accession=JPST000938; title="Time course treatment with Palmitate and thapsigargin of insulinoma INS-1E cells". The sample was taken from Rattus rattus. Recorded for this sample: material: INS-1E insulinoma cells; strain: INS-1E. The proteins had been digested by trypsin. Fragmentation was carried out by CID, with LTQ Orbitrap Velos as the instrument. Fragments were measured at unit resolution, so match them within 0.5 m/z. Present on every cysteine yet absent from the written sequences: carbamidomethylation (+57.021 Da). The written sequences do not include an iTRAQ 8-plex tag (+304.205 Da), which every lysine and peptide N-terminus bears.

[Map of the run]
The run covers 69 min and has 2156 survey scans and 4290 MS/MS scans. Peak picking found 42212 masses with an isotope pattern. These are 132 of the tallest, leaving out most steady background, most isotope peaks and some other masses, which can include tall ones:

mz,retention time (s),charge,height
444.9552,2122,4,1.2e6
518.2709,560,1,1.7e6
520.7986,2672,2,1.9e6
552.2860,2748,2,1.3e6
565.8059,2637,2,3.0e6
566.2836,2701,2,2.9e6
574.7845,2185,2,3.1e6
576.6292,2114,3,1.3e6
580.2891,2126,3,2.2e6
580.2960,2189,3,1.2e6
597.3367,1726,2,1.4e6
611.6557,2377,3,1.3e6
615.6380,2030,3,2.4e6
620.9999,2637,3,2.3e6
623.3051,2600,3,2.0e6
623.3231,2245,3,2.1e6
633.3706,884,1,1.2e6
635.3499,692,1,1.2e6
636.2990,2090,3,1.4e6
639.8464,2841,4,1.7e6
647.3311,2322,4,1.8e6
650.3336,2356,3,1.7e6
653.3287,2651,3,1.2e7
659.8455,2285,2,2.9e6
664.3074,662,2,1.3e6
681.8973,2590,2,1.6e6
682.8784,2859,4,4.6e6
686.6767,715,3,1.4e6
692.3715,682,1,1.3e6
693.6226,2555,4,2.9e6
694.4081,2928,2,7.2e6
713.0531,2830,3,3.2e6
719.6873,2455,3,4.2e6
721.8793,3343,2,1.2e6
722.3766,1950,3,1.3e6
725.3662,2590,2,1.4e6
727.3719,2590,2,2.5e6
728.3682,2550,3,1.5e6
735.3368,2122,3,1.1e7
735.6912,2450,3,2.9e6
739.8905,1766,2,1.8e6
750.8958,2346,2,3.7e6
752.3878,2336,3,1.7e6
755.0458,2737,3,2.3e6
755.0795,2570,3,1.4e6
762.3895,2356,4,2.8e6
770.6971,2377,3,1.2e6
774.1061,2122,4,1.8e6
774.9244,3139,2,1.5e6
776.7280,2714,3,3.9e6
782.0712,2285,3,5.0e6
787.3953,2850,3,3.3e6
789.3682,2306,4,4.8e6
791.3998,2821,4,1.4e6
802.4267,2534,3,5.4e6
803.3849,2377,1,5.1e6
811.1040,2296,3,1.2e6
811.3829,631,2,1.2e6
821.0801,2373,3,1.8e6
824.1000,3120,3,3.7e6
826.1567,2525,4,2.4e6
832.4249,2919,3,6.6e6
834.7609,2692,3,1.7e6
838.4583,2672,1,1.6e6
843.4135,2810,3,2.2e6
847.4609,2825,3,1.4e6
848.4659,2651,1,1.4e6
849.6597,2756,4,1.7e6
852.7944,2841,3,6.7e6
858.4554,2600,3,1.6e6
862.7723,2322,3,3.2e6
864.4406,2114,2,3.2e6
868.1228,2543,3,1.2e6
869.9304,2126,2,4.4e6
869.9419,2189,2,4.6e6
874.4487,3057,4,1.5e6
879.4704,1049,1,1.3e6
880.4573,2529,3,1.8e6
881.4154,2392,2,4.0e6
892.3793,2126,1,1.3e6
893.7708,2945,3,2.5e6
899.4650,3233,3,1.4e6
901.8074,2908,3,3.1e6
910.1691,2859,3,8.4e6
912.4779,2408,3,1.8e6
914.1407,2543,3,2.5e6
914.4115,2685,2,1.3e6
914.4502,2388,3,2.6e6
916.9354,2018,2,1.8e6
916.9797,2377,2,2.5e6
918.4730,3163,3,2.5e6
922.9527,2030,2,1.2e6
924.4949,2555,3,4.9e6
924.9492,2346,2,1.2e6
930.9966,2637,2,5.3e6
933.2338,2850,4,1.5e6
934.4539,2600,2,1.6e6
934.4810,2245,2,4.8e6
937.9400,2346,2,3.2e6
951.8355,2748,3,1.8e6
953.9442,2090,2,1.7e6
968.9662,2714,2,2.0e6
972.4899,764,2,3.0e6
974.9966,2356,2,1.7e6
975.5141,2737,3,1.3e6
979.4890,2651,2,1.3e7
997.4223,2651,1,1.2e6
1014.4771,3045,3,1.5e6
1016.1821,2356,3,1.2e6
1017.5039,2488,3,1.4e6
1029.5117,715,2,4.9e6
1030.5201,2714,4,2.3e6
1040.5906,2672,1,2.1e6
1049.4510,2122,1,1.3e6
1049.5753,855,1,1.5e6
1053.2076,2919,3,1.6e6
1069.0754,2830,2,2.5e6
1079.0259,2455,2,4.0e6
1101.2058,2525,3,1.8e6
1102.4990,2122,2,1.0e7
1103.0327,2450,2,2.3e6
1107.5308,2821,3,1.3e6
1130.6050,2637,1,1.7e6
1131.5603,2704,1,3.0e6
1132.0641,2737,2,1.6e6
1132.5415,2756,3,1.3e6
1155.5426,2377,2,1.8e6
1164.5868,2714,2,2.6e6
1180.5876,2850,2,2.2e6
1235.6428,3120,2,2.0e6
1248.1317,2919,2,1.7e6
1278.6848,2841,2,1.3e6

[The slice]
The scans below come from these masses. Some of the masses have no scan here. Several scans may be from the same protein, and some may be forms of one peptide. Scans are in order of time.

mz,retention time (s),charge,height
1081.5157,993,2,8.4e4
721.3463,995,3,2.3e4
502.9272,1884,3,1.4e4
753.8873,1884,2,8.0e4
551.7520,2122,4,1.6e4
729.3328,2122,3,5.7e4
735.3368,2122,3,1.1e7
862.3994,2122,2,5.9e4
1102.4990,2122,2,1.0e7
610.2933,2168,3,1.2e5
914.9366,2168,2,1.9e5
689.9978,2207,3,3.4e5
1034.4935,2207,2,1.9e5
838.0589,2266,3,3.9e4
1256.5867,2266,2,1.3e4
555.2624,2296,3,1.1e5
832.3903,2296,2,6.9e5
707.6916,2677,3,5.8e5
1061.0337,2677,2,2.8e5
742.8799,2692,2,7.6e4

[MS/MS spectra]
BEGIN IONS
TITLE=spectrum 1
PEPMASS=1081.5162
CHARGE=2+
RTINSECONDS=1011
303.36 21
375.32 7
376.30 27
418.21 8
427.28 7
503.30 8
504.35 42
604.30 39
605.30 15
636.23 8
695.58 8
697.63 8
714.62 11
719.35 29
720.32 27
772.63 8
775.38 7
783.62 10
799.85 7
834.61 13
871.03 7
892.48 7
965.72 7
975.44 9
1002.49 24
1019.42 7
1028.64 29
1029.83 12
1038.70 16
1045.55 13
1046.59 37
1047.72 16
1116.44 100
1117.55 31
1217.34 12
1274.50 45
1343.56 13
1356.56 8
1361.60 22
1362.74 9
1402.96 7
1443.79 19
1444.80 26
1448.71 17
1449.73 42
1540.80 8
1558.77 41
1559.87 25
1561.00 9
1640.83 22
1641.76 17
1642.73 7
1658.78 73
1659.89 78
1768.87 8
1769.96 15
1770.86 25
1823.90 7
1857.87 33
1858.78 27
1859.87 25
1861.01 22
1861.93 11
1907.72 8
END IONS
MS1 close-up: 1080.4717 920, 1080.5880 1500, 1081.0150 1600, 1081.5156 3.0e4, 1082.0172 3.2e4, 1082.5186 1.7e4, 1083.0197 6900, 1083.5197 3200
Annotation: 303.36 = y3 +AGR | 418.21 = y4 +D | 604.30 = y6 +GE | 719.35 = y7 +D | 1019.42 = y10 +GQD | 1116.44 = y11 +P | 1274.50 = y13 +GT | 1361.60 = y14 +S | 1448.71 = y15 +S | 1658.78 = y17 +PL | 376.30 = b1 +A | 504.35 = b2 +Q | 714.62 = b4 +PL | 1046.59 = b8 | 1443.79 = b12 | 1558.77 = b13 +D | 1002.49 = y10-NH3 | 1343.56 = y14-H2O | 1640.83 = y17-H2O | 1768.87 = y18-H2O | 783.62 = b5-H2O | 1028.64 = b8-H2O | 1540.80 = b13-H2O | 605.30 = y6 iso1 | 1029.83 = b8-H2O iso1 | 1047.72 = b8 iso1 | 1117.55 = y11 iso1 | 1362.74 = y14 iso1 | 1559.87 = b13 iso1 | 1659.89 = y17 iso1
Peptide matches:
1. AQPLSSGTPGQDDGEDAGR | 99%
Protein: Homeobox protein cut-like 1 (Cux1, P53565, Rattus norvegicus)

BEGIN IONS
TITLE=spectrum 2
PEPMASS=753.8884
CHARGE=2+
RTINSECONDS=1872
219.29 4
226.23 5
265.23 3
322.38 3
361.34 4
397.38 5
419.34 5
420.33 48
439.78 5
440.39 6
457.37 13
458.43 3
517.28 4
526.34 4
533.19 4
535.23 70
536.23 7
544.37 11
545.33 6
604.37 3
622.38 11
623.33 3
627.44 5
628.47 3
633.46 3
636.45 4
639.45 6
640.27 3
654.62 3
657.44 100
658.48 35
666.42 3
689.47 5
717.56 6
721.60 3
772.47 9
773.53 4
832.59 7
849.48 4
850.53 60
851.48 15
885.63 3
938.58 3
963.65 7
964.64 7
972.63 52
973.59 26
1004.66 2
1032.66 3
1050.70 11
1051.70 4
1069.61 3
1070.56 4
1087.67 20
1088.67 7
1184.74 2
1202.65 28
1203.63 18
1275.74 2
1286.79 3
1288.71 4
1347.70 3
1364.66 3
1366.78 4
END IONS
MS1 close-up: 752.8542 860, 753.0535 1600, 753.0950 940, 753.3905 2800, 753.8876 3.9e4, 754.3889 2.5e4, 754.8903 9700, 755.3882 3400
Annotation: 457.37 = y4 | 544.37 = y5 +S | 657.44 = y6 +L | 772.47 = y7 +D | 885.63 = y8 +L | 972.63 = y9 +S | 1087.67 = y10 +D | 420.33 = b1 +D | 535.23 = b2 +D | 622.38 = b3 +S | 850.53 = b5 +LD | 963.65 = b6 +L | 1050.70 = b7 +S | 1275.74 = b9 +PQ | 440.39 = y4-NH3 | 526.34 = y5-H2O | 639.45 = y6-H2O | 1069.61 = y10-H2O | 1070.56 = y10-NH3 | 517.28 = b2-H2O | 604.37 = b3-H2O | 717.56 = b4-H2O | 832.59 = b5-H2O | 1032.66 = b7-H2O | 458.43 = y4 iso1 | 536.23 = b2 iso1 | 623.33 = b3 iso1 | 640.27 = y6-H2O iso1 | 658.48 = y6 iso1 | 773.53 = y7 iso1 | 851.48 = b5 iso1 | 973.59 = y9 iso1 | 1051.70 = b7 iso1 | 1088.67 = y10 iso1
Peptide matches:
1. DDSLDLSPQGR | 99%
Protein: E3 ubiquitin-protein ligase TRIP12 (Trip12, F1LP64, Rattus norvegicus)

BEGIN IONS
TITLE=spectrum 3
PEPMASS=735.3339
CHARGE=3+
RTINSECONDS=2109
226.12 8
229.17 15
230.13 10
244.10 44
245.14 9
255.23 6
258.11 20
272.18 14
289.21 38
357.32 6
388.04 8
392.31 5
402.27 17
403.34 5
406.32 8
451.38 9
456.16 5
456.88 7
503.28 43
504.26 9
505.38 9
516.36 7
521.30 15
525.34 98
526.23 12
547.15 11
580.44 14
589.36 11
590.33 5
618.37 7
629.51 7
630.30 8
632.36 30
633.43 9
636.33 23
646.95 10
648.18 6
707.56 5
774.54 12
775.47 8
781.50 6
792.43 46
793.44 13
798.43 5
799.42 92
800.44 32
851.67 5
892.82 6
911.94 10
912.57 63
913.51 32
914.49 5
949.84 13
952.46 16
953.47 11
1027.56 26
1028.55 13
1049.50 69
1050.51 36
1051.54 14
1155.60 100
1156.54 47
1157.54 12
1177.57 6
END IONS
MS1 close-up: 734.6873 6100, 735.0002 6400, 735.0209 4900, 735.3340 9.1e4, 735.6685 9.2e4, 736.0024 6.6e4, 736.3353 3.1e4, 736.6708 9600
Annotation: 289.21 = y2 +NR | 402.27 = y3 +I | 503.28 = y4 +T | 632.36 = y5 +E | 792.43 = y6 +C | 952.46 = y7 +C | 1049.50 = y8 +P | 525.34 = y8++ | 1177.57 = y9 +Q | 589.36 = y9++ | 646.95 = y10++ +D | 406.32 = b1 +T | 521.30 = b2 +D | 636.33 = b3 +D | 799.42 = b4 +Y | 912.57 = b5 +L | 1027.56 = b6 +D | 1155.60 = b7 +Q | 851.67 = b11++ | 272.18 = y2-NH3 | 516.36 = y8-H2O++ | 580.44 = y9-H2O++ | 781.50 = b4-H2O | 892.82 = b12-H2O++ | 403.34 = y3 iso1 | 504.26 = y4 iso1 | 633.43 = y5 iso1 | 793.44 = y6 iso1 | 800.44 = b4 iso1 | 913.51 = b5 iso1 | 953.47 = y7 iso1 | 1028.55 = b6 iso1 | 1050.51 = y8 iso1 | 1156.54 = b7 iso1
Peptide matches:
1. TDDYLDQPCCETINR | 99%
Protein: Rab GDP dissociation inhibitor beta (Gdi2, P50399, Rattus norvegicus)

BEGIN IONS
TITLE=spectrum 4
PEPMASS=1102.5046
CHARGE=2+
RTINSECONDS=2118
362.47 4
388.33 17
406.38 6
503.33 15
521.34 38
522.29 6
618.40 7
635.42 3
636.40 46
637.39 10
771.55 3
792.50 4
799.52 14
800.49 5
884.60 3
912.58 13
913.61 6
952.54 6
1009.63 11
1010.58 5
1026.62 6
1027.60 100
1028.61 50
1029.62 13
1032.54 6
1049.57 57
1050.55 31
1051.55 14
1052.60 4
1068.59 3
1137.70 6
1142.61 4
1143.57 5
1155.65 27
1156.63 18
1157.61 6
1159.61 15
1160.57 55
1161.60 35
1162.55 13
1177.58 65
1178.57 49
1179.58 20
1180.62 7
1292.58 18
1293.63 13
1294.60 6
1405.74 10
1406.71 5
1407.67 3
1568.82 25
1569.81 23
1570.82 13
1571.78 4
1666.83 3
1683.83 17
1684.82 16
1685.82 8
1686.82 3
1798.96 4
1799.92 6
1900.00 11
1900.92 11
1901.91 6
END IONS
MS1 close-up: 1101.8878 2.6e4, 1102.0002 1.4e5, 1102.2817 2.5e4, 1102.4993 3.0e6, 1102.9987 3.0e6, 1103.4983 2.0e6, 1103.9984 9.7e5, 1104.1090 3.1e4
The same neutral mass as scan 3, in a different charge state and at about the same time. The peaks in common include that scan's b4, b5, b6, b7, y6, y7, y8 and y9.
Annotation: 792.50 = y6 | 952.54 = y7 +C | 1049.57 = y8 +P | 1177.58 = y9 +Q | 1292.58 = y10 +D | 1405.74 = y11 +L | 1568.82 = y12 +Y | 1683.83 = y13 +D | 1798.96 = y14 +D | 406.38 = b1 +T | 521.34 = b2 +D | 636.40 = b3 +D | 799.52 = b4 +Y | 912.58 = b5 +L | 1027.60 = b6 +D | 1155.65 = b7 +Q | 1032.54 = y8-NH3 | 1159.61 = y9-H2O | 1160.57 = y9-NH3 | 1666.83 = y13-NH3 | 618.40 = b3-H2O | 1009.63 = b6-H2O | 1137.70 = b7-H2O | 771.55 = a4 | 884.60 = a5 | 503.33 = b2-H2O or y4 | 522.29 = b2 iso1 | 637.39 = b3 iso1 | 800.49 = b4 iso1 | 913.61 = b5 iso1 | 1028.61 = b6 iso1 | 1050.55 = y8 iso1 | 1156.63 = b7 iso1 | 1161.60 = y9-NH3 iso1 | 1178.57 = y9 iso1 | 1293.63 = y10 iso1 | 1406.71 = y11 iso1 | 1569.81 = y12 iso1
Peptide matches:
1. TDDYLDQPCCETINR | 90%
Protein: Rab GDP dissociation inhibitor beta (Gdi2, P50399, Rattus norvegicus)

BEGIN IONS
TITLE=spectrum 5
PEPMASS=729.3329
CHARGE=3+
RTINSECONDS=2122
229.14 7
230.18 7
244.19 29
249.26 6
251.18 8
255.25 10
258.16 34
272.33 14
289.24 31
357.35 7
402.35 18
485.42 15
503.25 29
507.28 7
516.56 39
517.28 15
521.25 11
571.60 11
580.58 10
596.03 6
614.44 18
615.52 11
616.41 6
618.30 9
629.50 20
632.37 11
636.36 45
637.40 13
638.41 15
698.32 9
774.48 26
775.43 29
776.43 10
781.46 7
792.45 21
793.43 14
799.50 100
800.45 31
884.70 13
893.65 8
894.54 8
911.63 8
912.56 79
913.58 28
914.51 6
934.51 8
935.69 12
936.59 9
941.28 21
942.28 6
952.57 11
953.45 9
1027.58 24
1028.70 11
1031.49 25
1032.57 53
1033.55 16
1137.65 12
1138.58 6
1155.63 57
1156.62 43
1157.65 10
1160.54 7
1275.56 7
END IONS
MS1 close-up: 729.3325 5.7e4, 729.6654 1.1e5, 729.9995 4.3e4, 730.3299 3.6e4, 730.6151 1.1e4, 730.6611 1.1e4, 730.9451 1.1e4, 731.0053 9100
Annotation: no ion series assigned
Peptide matches: unidentified

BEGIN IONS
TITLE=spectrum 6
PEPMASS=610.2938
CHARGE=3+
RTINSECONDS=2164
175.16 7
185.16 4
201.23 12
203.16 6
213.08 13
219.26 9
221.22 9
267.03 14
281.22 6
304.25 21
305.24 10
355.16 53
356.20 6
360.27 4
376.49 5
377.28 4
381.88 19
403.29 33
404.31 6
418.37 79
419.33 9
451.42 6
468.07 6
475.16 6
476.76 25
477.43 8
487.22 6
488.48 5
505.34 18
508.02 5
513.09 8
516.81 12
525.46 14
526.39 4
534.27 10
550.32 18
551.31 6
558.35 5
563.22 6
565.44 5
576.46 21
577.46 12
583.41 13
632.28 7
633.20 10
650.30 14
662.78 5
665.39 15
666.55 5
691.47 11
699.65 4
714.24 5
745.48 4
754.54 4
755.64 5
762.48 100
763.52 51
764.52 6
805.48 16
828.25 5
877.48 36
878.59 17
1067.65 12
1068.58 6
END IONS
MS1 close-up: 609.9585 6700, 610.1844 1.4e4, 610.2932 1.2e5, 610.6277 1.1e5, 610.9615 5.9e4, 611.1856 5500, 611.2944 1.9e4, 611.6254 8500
Annotation: 175.16 = y1 +R | 304.25 = y2 +E | 403.29 = y3 +V | 550.32 = y4 +F | 665.39 = y5 +D | 762.48 = y6 +P | 381.88 = y6++ | 877.48 = y7 +D | 662.78 = y11++ | 418.37 = b1 +L | 505.34 = b2 +S | 576.46 = b3 +A | 691.47 = b4 +D | 805.48 = b5 +N | 476.76 = b6++ +M[+15.9949] | 1067.65 = b7 +D | 534.27 = b7++ | 558.35 = b3-H2O | 525.46 = b7-H2O++ | 754.54 = b11-H2O++ | 477.43 = a2 | 404.31 = y3 iso1 | 419.33 = b1 iso1 | 551.31 = y4 iso1 | 666.55 = y5 iso1 | 878.59 = y7 iso1 | 1068.58 = b7 iso1
Peptide matches:
1. LSADNM[+15.9949]DPDFVER | 99%
Protein: Sorting nexin-4 (Snx4, A0A8I6AAD8, Rattus norvegicus)

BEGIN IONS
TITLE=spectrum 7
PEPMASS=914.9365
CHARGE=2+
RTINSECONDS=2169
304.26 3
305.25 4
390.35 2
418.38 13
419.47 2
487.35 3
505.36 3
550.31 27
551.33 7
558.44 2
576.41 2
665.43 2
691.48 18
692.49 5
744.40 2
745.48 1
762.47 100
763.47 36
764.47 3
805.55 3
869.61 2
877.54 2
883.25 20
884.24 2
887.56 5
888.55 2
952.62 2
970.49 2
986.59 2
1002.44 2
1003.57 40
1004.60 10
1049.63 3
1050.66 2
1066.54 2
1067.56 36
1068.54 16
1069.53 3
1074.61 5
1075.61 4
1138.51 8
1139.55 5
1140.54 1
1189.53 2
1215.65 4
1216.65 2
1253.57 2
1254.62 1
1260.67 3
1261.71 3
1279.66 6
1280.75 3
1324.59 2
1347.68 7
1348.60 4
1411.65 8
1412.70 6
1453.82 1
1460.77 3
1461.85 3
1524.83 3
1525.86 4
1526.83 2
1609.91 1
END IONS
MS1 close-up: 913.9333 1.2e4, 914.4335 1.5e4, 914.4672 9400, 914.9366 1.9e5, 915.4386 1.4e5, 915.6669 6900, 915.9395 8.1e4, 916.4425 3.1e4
Same neutral mass as scan 6, in a different charge state and at about the same time. Shared peaks include scan 6's b4, b5, b7, y2, y4, y5, y6 and y7.
Annotation: 304.26 = y2 +ER | 550.31 = y4 +FV | 665.43 = y5 +D | 762.47 = y6 +P | 877.54 = y7 +D | 1138.51 = y9 +NM[+15.9949] | 1253.57 = y10 +D | 1411.65 = y12 +SA | 418.38 = b1 +L | 505.36 = b2 +S | 576.41 = b3 +A | 691.48 = b4 +D | 805.55 = b5 +N | 952.62 = b6 +M[+15.9949] | 1067.56 = b7 +D | 1279.66 = b9 +PD | 1525.86 = b11 +FV | 744.40 = y6-H2O | 487.35 = b2-H2O | 558.44 = b3-H2O | 1049.63 = b7-H2O | 1261.71 = b9-H2O | 390.35 = a1 | 419.47 = b1 iso1 | 551.33 = y4 iso1 | 692.49 = b4 iso1 | 763.47 = y6 iso1 | 1068.54 = b7 iso1 | 1139.55 = y9 iso1 | 1254.62 = y10 iso1 | 1280.75 = b9 iso1 | 1412.70 = y12 iso1 | 1526.83 = b11 iso1
Peptide matches:
1. LSADNM[+15.9949]DPDFVER | 99%
Protein: Sorting nexin-4 (Snx4, A0A8I6AAD8, Rattus norvegicus)

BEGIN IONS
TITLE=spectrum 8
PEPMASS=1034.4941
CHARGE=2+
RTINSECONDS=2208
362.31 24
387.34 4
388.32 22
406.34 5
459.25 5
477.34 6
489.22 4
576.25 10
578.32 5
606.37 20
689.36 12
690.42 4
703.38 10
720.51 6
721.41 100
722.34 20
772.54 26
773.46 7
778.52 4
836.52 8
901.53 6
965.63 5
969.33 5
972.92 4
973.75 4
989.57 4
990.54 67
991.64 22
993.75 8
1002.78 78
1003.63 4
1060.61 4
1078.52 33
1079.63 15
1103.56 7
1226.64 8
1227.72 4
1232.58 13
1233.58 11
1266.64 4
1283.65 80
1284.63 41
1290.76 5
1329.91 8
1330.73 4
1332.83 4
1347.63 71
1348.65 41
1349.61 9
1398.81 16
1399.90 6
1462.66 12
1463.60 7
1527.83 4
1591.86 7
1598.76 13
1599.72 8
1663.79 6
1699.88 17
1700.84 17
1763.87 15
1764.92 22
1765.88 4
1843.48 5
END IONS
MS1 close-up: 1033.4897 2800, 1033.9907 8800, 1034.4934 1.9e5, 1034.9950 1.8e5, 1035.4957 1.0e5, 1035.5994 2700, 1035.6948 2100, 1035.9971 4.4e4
Annotation: 489.22 = y4 | 576.25 = y5 +S | 689.36 = y6 +L | 836.52 = y7 +M[+15.9949] | 1078.52 = y9 +LE | 1347.63 = y12 +GPD | 1462.66 = y13 +D | 406.34 = b1 +T | 477.34 = b2 +A | 606.37 = b3 +E | 721.41 = b4 +D | 778.52 = b5 +G | 990.54 = b7 +PD | 1103.56 = b8 +L | 1232.58 = b9 +E | 1764.92 = b14 | 1060.61 = y9-H2O | 459.25 = b2-H2O | 703.38 = b4-H2O | 578.32 = a3 | 690.42 = y6 iso1 | 722.34 = b4 iso1 | 991.64 = b7 iso1 | 1079.63 = y9 iso1 | 1233.58 = b9 iso1 | 1348.65 = y12 iso1 | 1463.60 = y13 iso1 | 1765.88 = b14 iso1
Peptide matches:
1. TAEDGPDLEM[+15.9949]LSGQER | 99%
Protein: Peptidyl-prolyl cis-trans isomerase FKBP8 (Fkbp8, Q3B7U9, Rattus norvegicus)

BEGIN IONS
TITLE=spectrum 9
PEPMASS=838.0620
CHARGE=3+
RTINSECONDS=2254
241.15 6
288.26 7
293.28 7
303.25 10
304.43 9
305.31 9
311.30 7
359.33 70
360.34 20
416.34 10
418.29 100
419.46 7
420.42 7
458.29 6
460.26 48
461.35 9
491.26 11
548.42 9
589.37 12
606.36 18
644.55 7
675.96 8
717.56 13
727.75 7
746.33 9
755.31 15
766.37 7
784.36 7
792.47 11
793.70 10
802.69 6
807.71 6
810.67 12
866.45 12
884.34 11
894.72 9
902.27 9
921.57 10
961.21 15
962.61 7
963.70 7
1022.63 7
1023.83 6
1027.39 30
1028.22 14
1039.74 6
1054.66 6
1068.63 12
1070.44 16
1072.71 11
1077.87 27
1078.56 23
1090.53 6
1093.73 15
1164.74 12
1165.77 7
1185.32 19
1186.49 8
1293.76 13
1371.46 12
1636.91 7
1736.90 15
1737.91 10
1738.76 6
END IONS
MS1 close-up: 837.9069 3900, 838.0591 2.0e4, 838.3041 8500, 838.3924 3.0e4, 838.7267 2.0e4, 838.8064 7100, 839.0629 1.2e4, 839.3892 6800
Annotation: 359.33 = y3 +PSR | 460.26 = y4 +T | 589.37 = y5 +E | 717.56 = y6 +Q | 1090.53 = y9 +EED | 418.29 = b1 +L | 644.55 = b3 +PE | 807.71 = b4 +Y | 894.72 = b5 +S | 1022.63 = b6 +Q | 1093.73 = b7 +A | 1164.74 = b8 +A | 1293.76 = b9 +E | 962.61 = b14++ | 1027.39 = b15++ +E | 1077.87 = b16++ +T | 1068.63 = b16-H2O++ | 360.34 = y3 iso1 | 419.46 = b1 iso1 | 461.35 = y4 iso1 | 1023.83 = b6 iso1 | 1165.77 = b8 iso1
Peptide matches:
1. LPEYSQAAEEEEDQETPSR | 99%
Protein: Apoptotic chromatin condensation inducer in the nucleus (Acin1, E9PST5, Rattus norvegicus)

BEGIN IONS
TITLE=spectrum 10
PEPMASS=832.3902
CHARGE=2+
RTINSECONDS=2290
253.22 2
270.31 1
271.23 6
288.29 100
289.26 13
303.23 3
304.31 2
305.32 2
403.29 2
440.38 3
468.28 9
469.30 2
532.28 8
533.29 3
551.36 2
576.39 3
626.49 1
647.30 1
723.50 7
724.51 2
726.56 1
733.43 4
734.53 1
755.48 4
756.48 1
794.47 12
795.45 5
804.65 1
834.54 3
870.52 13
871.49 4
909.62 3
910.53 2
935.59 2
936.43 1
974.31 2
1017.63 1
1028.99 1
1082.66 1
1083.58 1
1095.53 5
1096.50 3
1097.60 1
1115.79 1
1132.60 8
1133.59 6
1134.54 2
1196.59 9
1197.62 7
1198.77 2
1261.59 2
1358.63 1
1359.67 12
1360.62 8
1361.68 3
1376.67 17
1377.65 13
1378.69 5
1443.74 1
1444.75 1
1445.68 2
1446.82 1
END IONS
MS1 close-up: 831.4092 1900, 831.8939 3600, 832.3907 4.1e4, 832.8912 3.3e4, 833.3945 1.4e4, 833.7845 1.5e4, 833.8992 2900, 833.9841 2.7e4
Annotation: 288.29 = y2 +LR | 403.29 = y3 +D | 532.28 = y4 +E | 794.47 = y6 +FD | 909.62 = y7 +D | 1095.53 = y9 +GE | 1196.59 = y10 +T | 468.28 = b1 +Y | 755.48 = b4 +TGE | 870.52 = b5 +D | 1132.60 = b7 +FD | 1261.59 = b8 +E | 1376.67 = b9 +D | 271.23 = y2-NH3 | 1358.63 = b9-H2O | 1359.67 = b9-NH3 | 440.38 = a1 | 469.30 = b1 iso1 | 533.29 = y4 iso1 | 756.48 = b4 iso1 | 795.45 = y6 iso1 | 871.49 = b5 iso1 | 910.53 = y7 iso1 | 1096.50 = y9 iso1 | 1133.59 = b7 iso1 | 1197.62 = y10 iso1 | 1360.62 = b9-NH3 iso1 | 1377.65 = b9 iso1
Peptide matches:
1. YTGEDFDEDLR | 99%
Protein: Cytoplasmic dynein 1 heavy chain 1 (Dync1h1, P38650, Rattus norvegicus)

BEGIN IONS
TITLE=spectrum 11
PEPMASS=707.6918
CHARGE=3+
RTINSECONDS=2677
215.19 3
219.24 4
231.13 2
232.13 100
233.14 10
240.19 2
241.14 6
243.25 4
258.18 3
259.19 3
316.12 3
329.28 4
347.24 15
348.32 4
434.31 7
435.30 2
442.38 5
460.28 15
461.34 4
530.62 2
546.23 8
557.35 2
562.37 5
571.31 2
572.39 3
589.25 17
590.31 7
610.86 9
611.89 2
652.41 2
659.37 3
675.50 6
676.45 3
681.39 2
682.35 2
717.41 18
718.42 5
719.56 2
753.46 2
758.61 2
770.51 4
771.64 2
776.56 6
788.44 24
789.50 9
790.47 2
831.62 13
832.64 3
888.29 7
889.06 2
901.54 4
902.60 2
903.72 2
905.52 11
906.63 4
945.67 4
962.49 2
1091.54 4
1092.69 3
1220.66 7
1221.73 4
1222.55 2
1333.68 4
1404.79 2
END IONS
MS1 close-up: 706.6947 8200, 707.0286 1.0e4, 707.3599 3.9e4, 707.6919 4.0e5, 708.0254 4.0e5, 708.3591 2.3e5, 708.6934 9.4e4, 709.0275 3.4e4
Annotation: 232.13 = y2 +GR | 347.24 = y3 +D | 460.28 = y4 +I | 589.25 = y5 +E | 717.41 = y6 +Q | 788.44 = y7 +A | 901.54 = y8 +I | 434.31 = b1 +E | 562.37 = b2 +Q | 675.50 = b3 +L | 776.56 = b4 +T | 905.52 = b5 +E | 962.49 = b6 +G | 1091.54 = b7 +E | 1220.66 = b8 +E | 610.86 = b8++ | 1333.68 = b9 +I | 1404.79 = b10 +A | 831.62 = b12++ +QE | 215.19 = y2-NH3 | 770.51 = y7-H2O | 435.30 = b1 iso1 | 461.34 = y4 iso1 | 590.31 = y5 iso1 | 676.45 = b3 iso1 | 718.42 = y6 iso1 | 771.64 = y7-H2O iso1 | 789.50 = y7 iso1 | 902.60 = y8 iso1 | 906.63 = b5 iso1 | 1092.69 = b7 iso1 | 1221.73 = b8 iso1
Peptide matches:
1. EQLTEGEEIAQEIDGR | 99%
Protein: Rho GTPase-activating protein 35 (Arhgap35, P81128, Rattus norvegicus)

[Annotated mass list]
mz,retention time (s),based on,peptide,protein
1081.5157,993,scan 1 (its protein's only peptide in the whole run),AQPLSSGTPGQDDGEDAGR,Cux1 (rests on one peptide)
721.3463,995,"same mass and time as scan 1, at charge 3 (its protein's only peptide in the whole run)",AQPLSSGTPGQDDGEDAGR,Cux1 (rests on one peptide)
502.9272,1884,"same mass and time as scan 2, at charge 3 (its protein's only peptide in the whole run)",DDSLDLSPQGR,Trip12 (rests on one peptide)
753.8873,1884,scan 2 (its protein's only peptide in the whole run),DDSLDLSPQGR,Trip12 (rests on one peptide)
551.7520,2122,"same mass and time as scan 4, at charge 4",TDDYLDQPCCETINR,Gdi2
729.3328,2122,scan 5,unassigned,-
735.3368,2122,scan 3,TDDYLDQPCCETINR,Gdi2
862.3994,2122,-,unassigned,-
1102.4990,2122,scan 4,TDDYLDQPCCETINR,Gdi2
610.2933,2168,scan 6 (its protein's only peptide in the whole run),LSADNM[+15.9949]DPDFVER,Snx4 (rests on one peptide)
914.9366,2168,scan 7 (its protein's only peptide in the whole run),LSADNM[+15.9949]DPDFVER,Snx4 (rests on one peptide)
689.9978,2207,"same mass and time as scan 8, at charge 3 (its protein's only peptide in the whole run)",TAEDGPDLEM[+15.9949]LSGQER,Fkbp8 (rests on one peptide)
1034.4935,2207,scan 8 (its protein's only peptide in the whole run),TAEDGPDLEM[+15.9949]LSGQER,Fkbp8 (rests on one peptide)
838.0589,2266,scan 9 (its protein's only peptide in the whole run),LPEYSQAAEEEEDQETPSR,Acin1 (rests on one peptide)
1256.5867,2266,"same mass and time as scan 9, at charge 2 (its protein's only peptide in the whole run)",LPEYSQAAEEEEDQETPSR,Acin1 (rests on one peptide)
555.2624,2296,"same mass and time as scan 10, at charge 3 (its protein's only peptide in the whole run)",YTGEDFDEDLR,Dync1h1 (rests on one peptide)
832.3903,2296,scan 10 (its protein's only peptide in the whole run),YTGEDFDEDLR,Dync1h1 (rests on one peptide)
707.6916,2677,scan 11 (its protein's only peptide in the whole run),EQLTEGEEIAQEIDGR,Arhgap35 (rests on one peptide)
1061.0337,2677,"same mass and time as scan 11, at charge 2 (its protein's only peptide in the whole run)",EQLTEGEEIAQEIDGR,Arhgap35 (rests on one peptide)
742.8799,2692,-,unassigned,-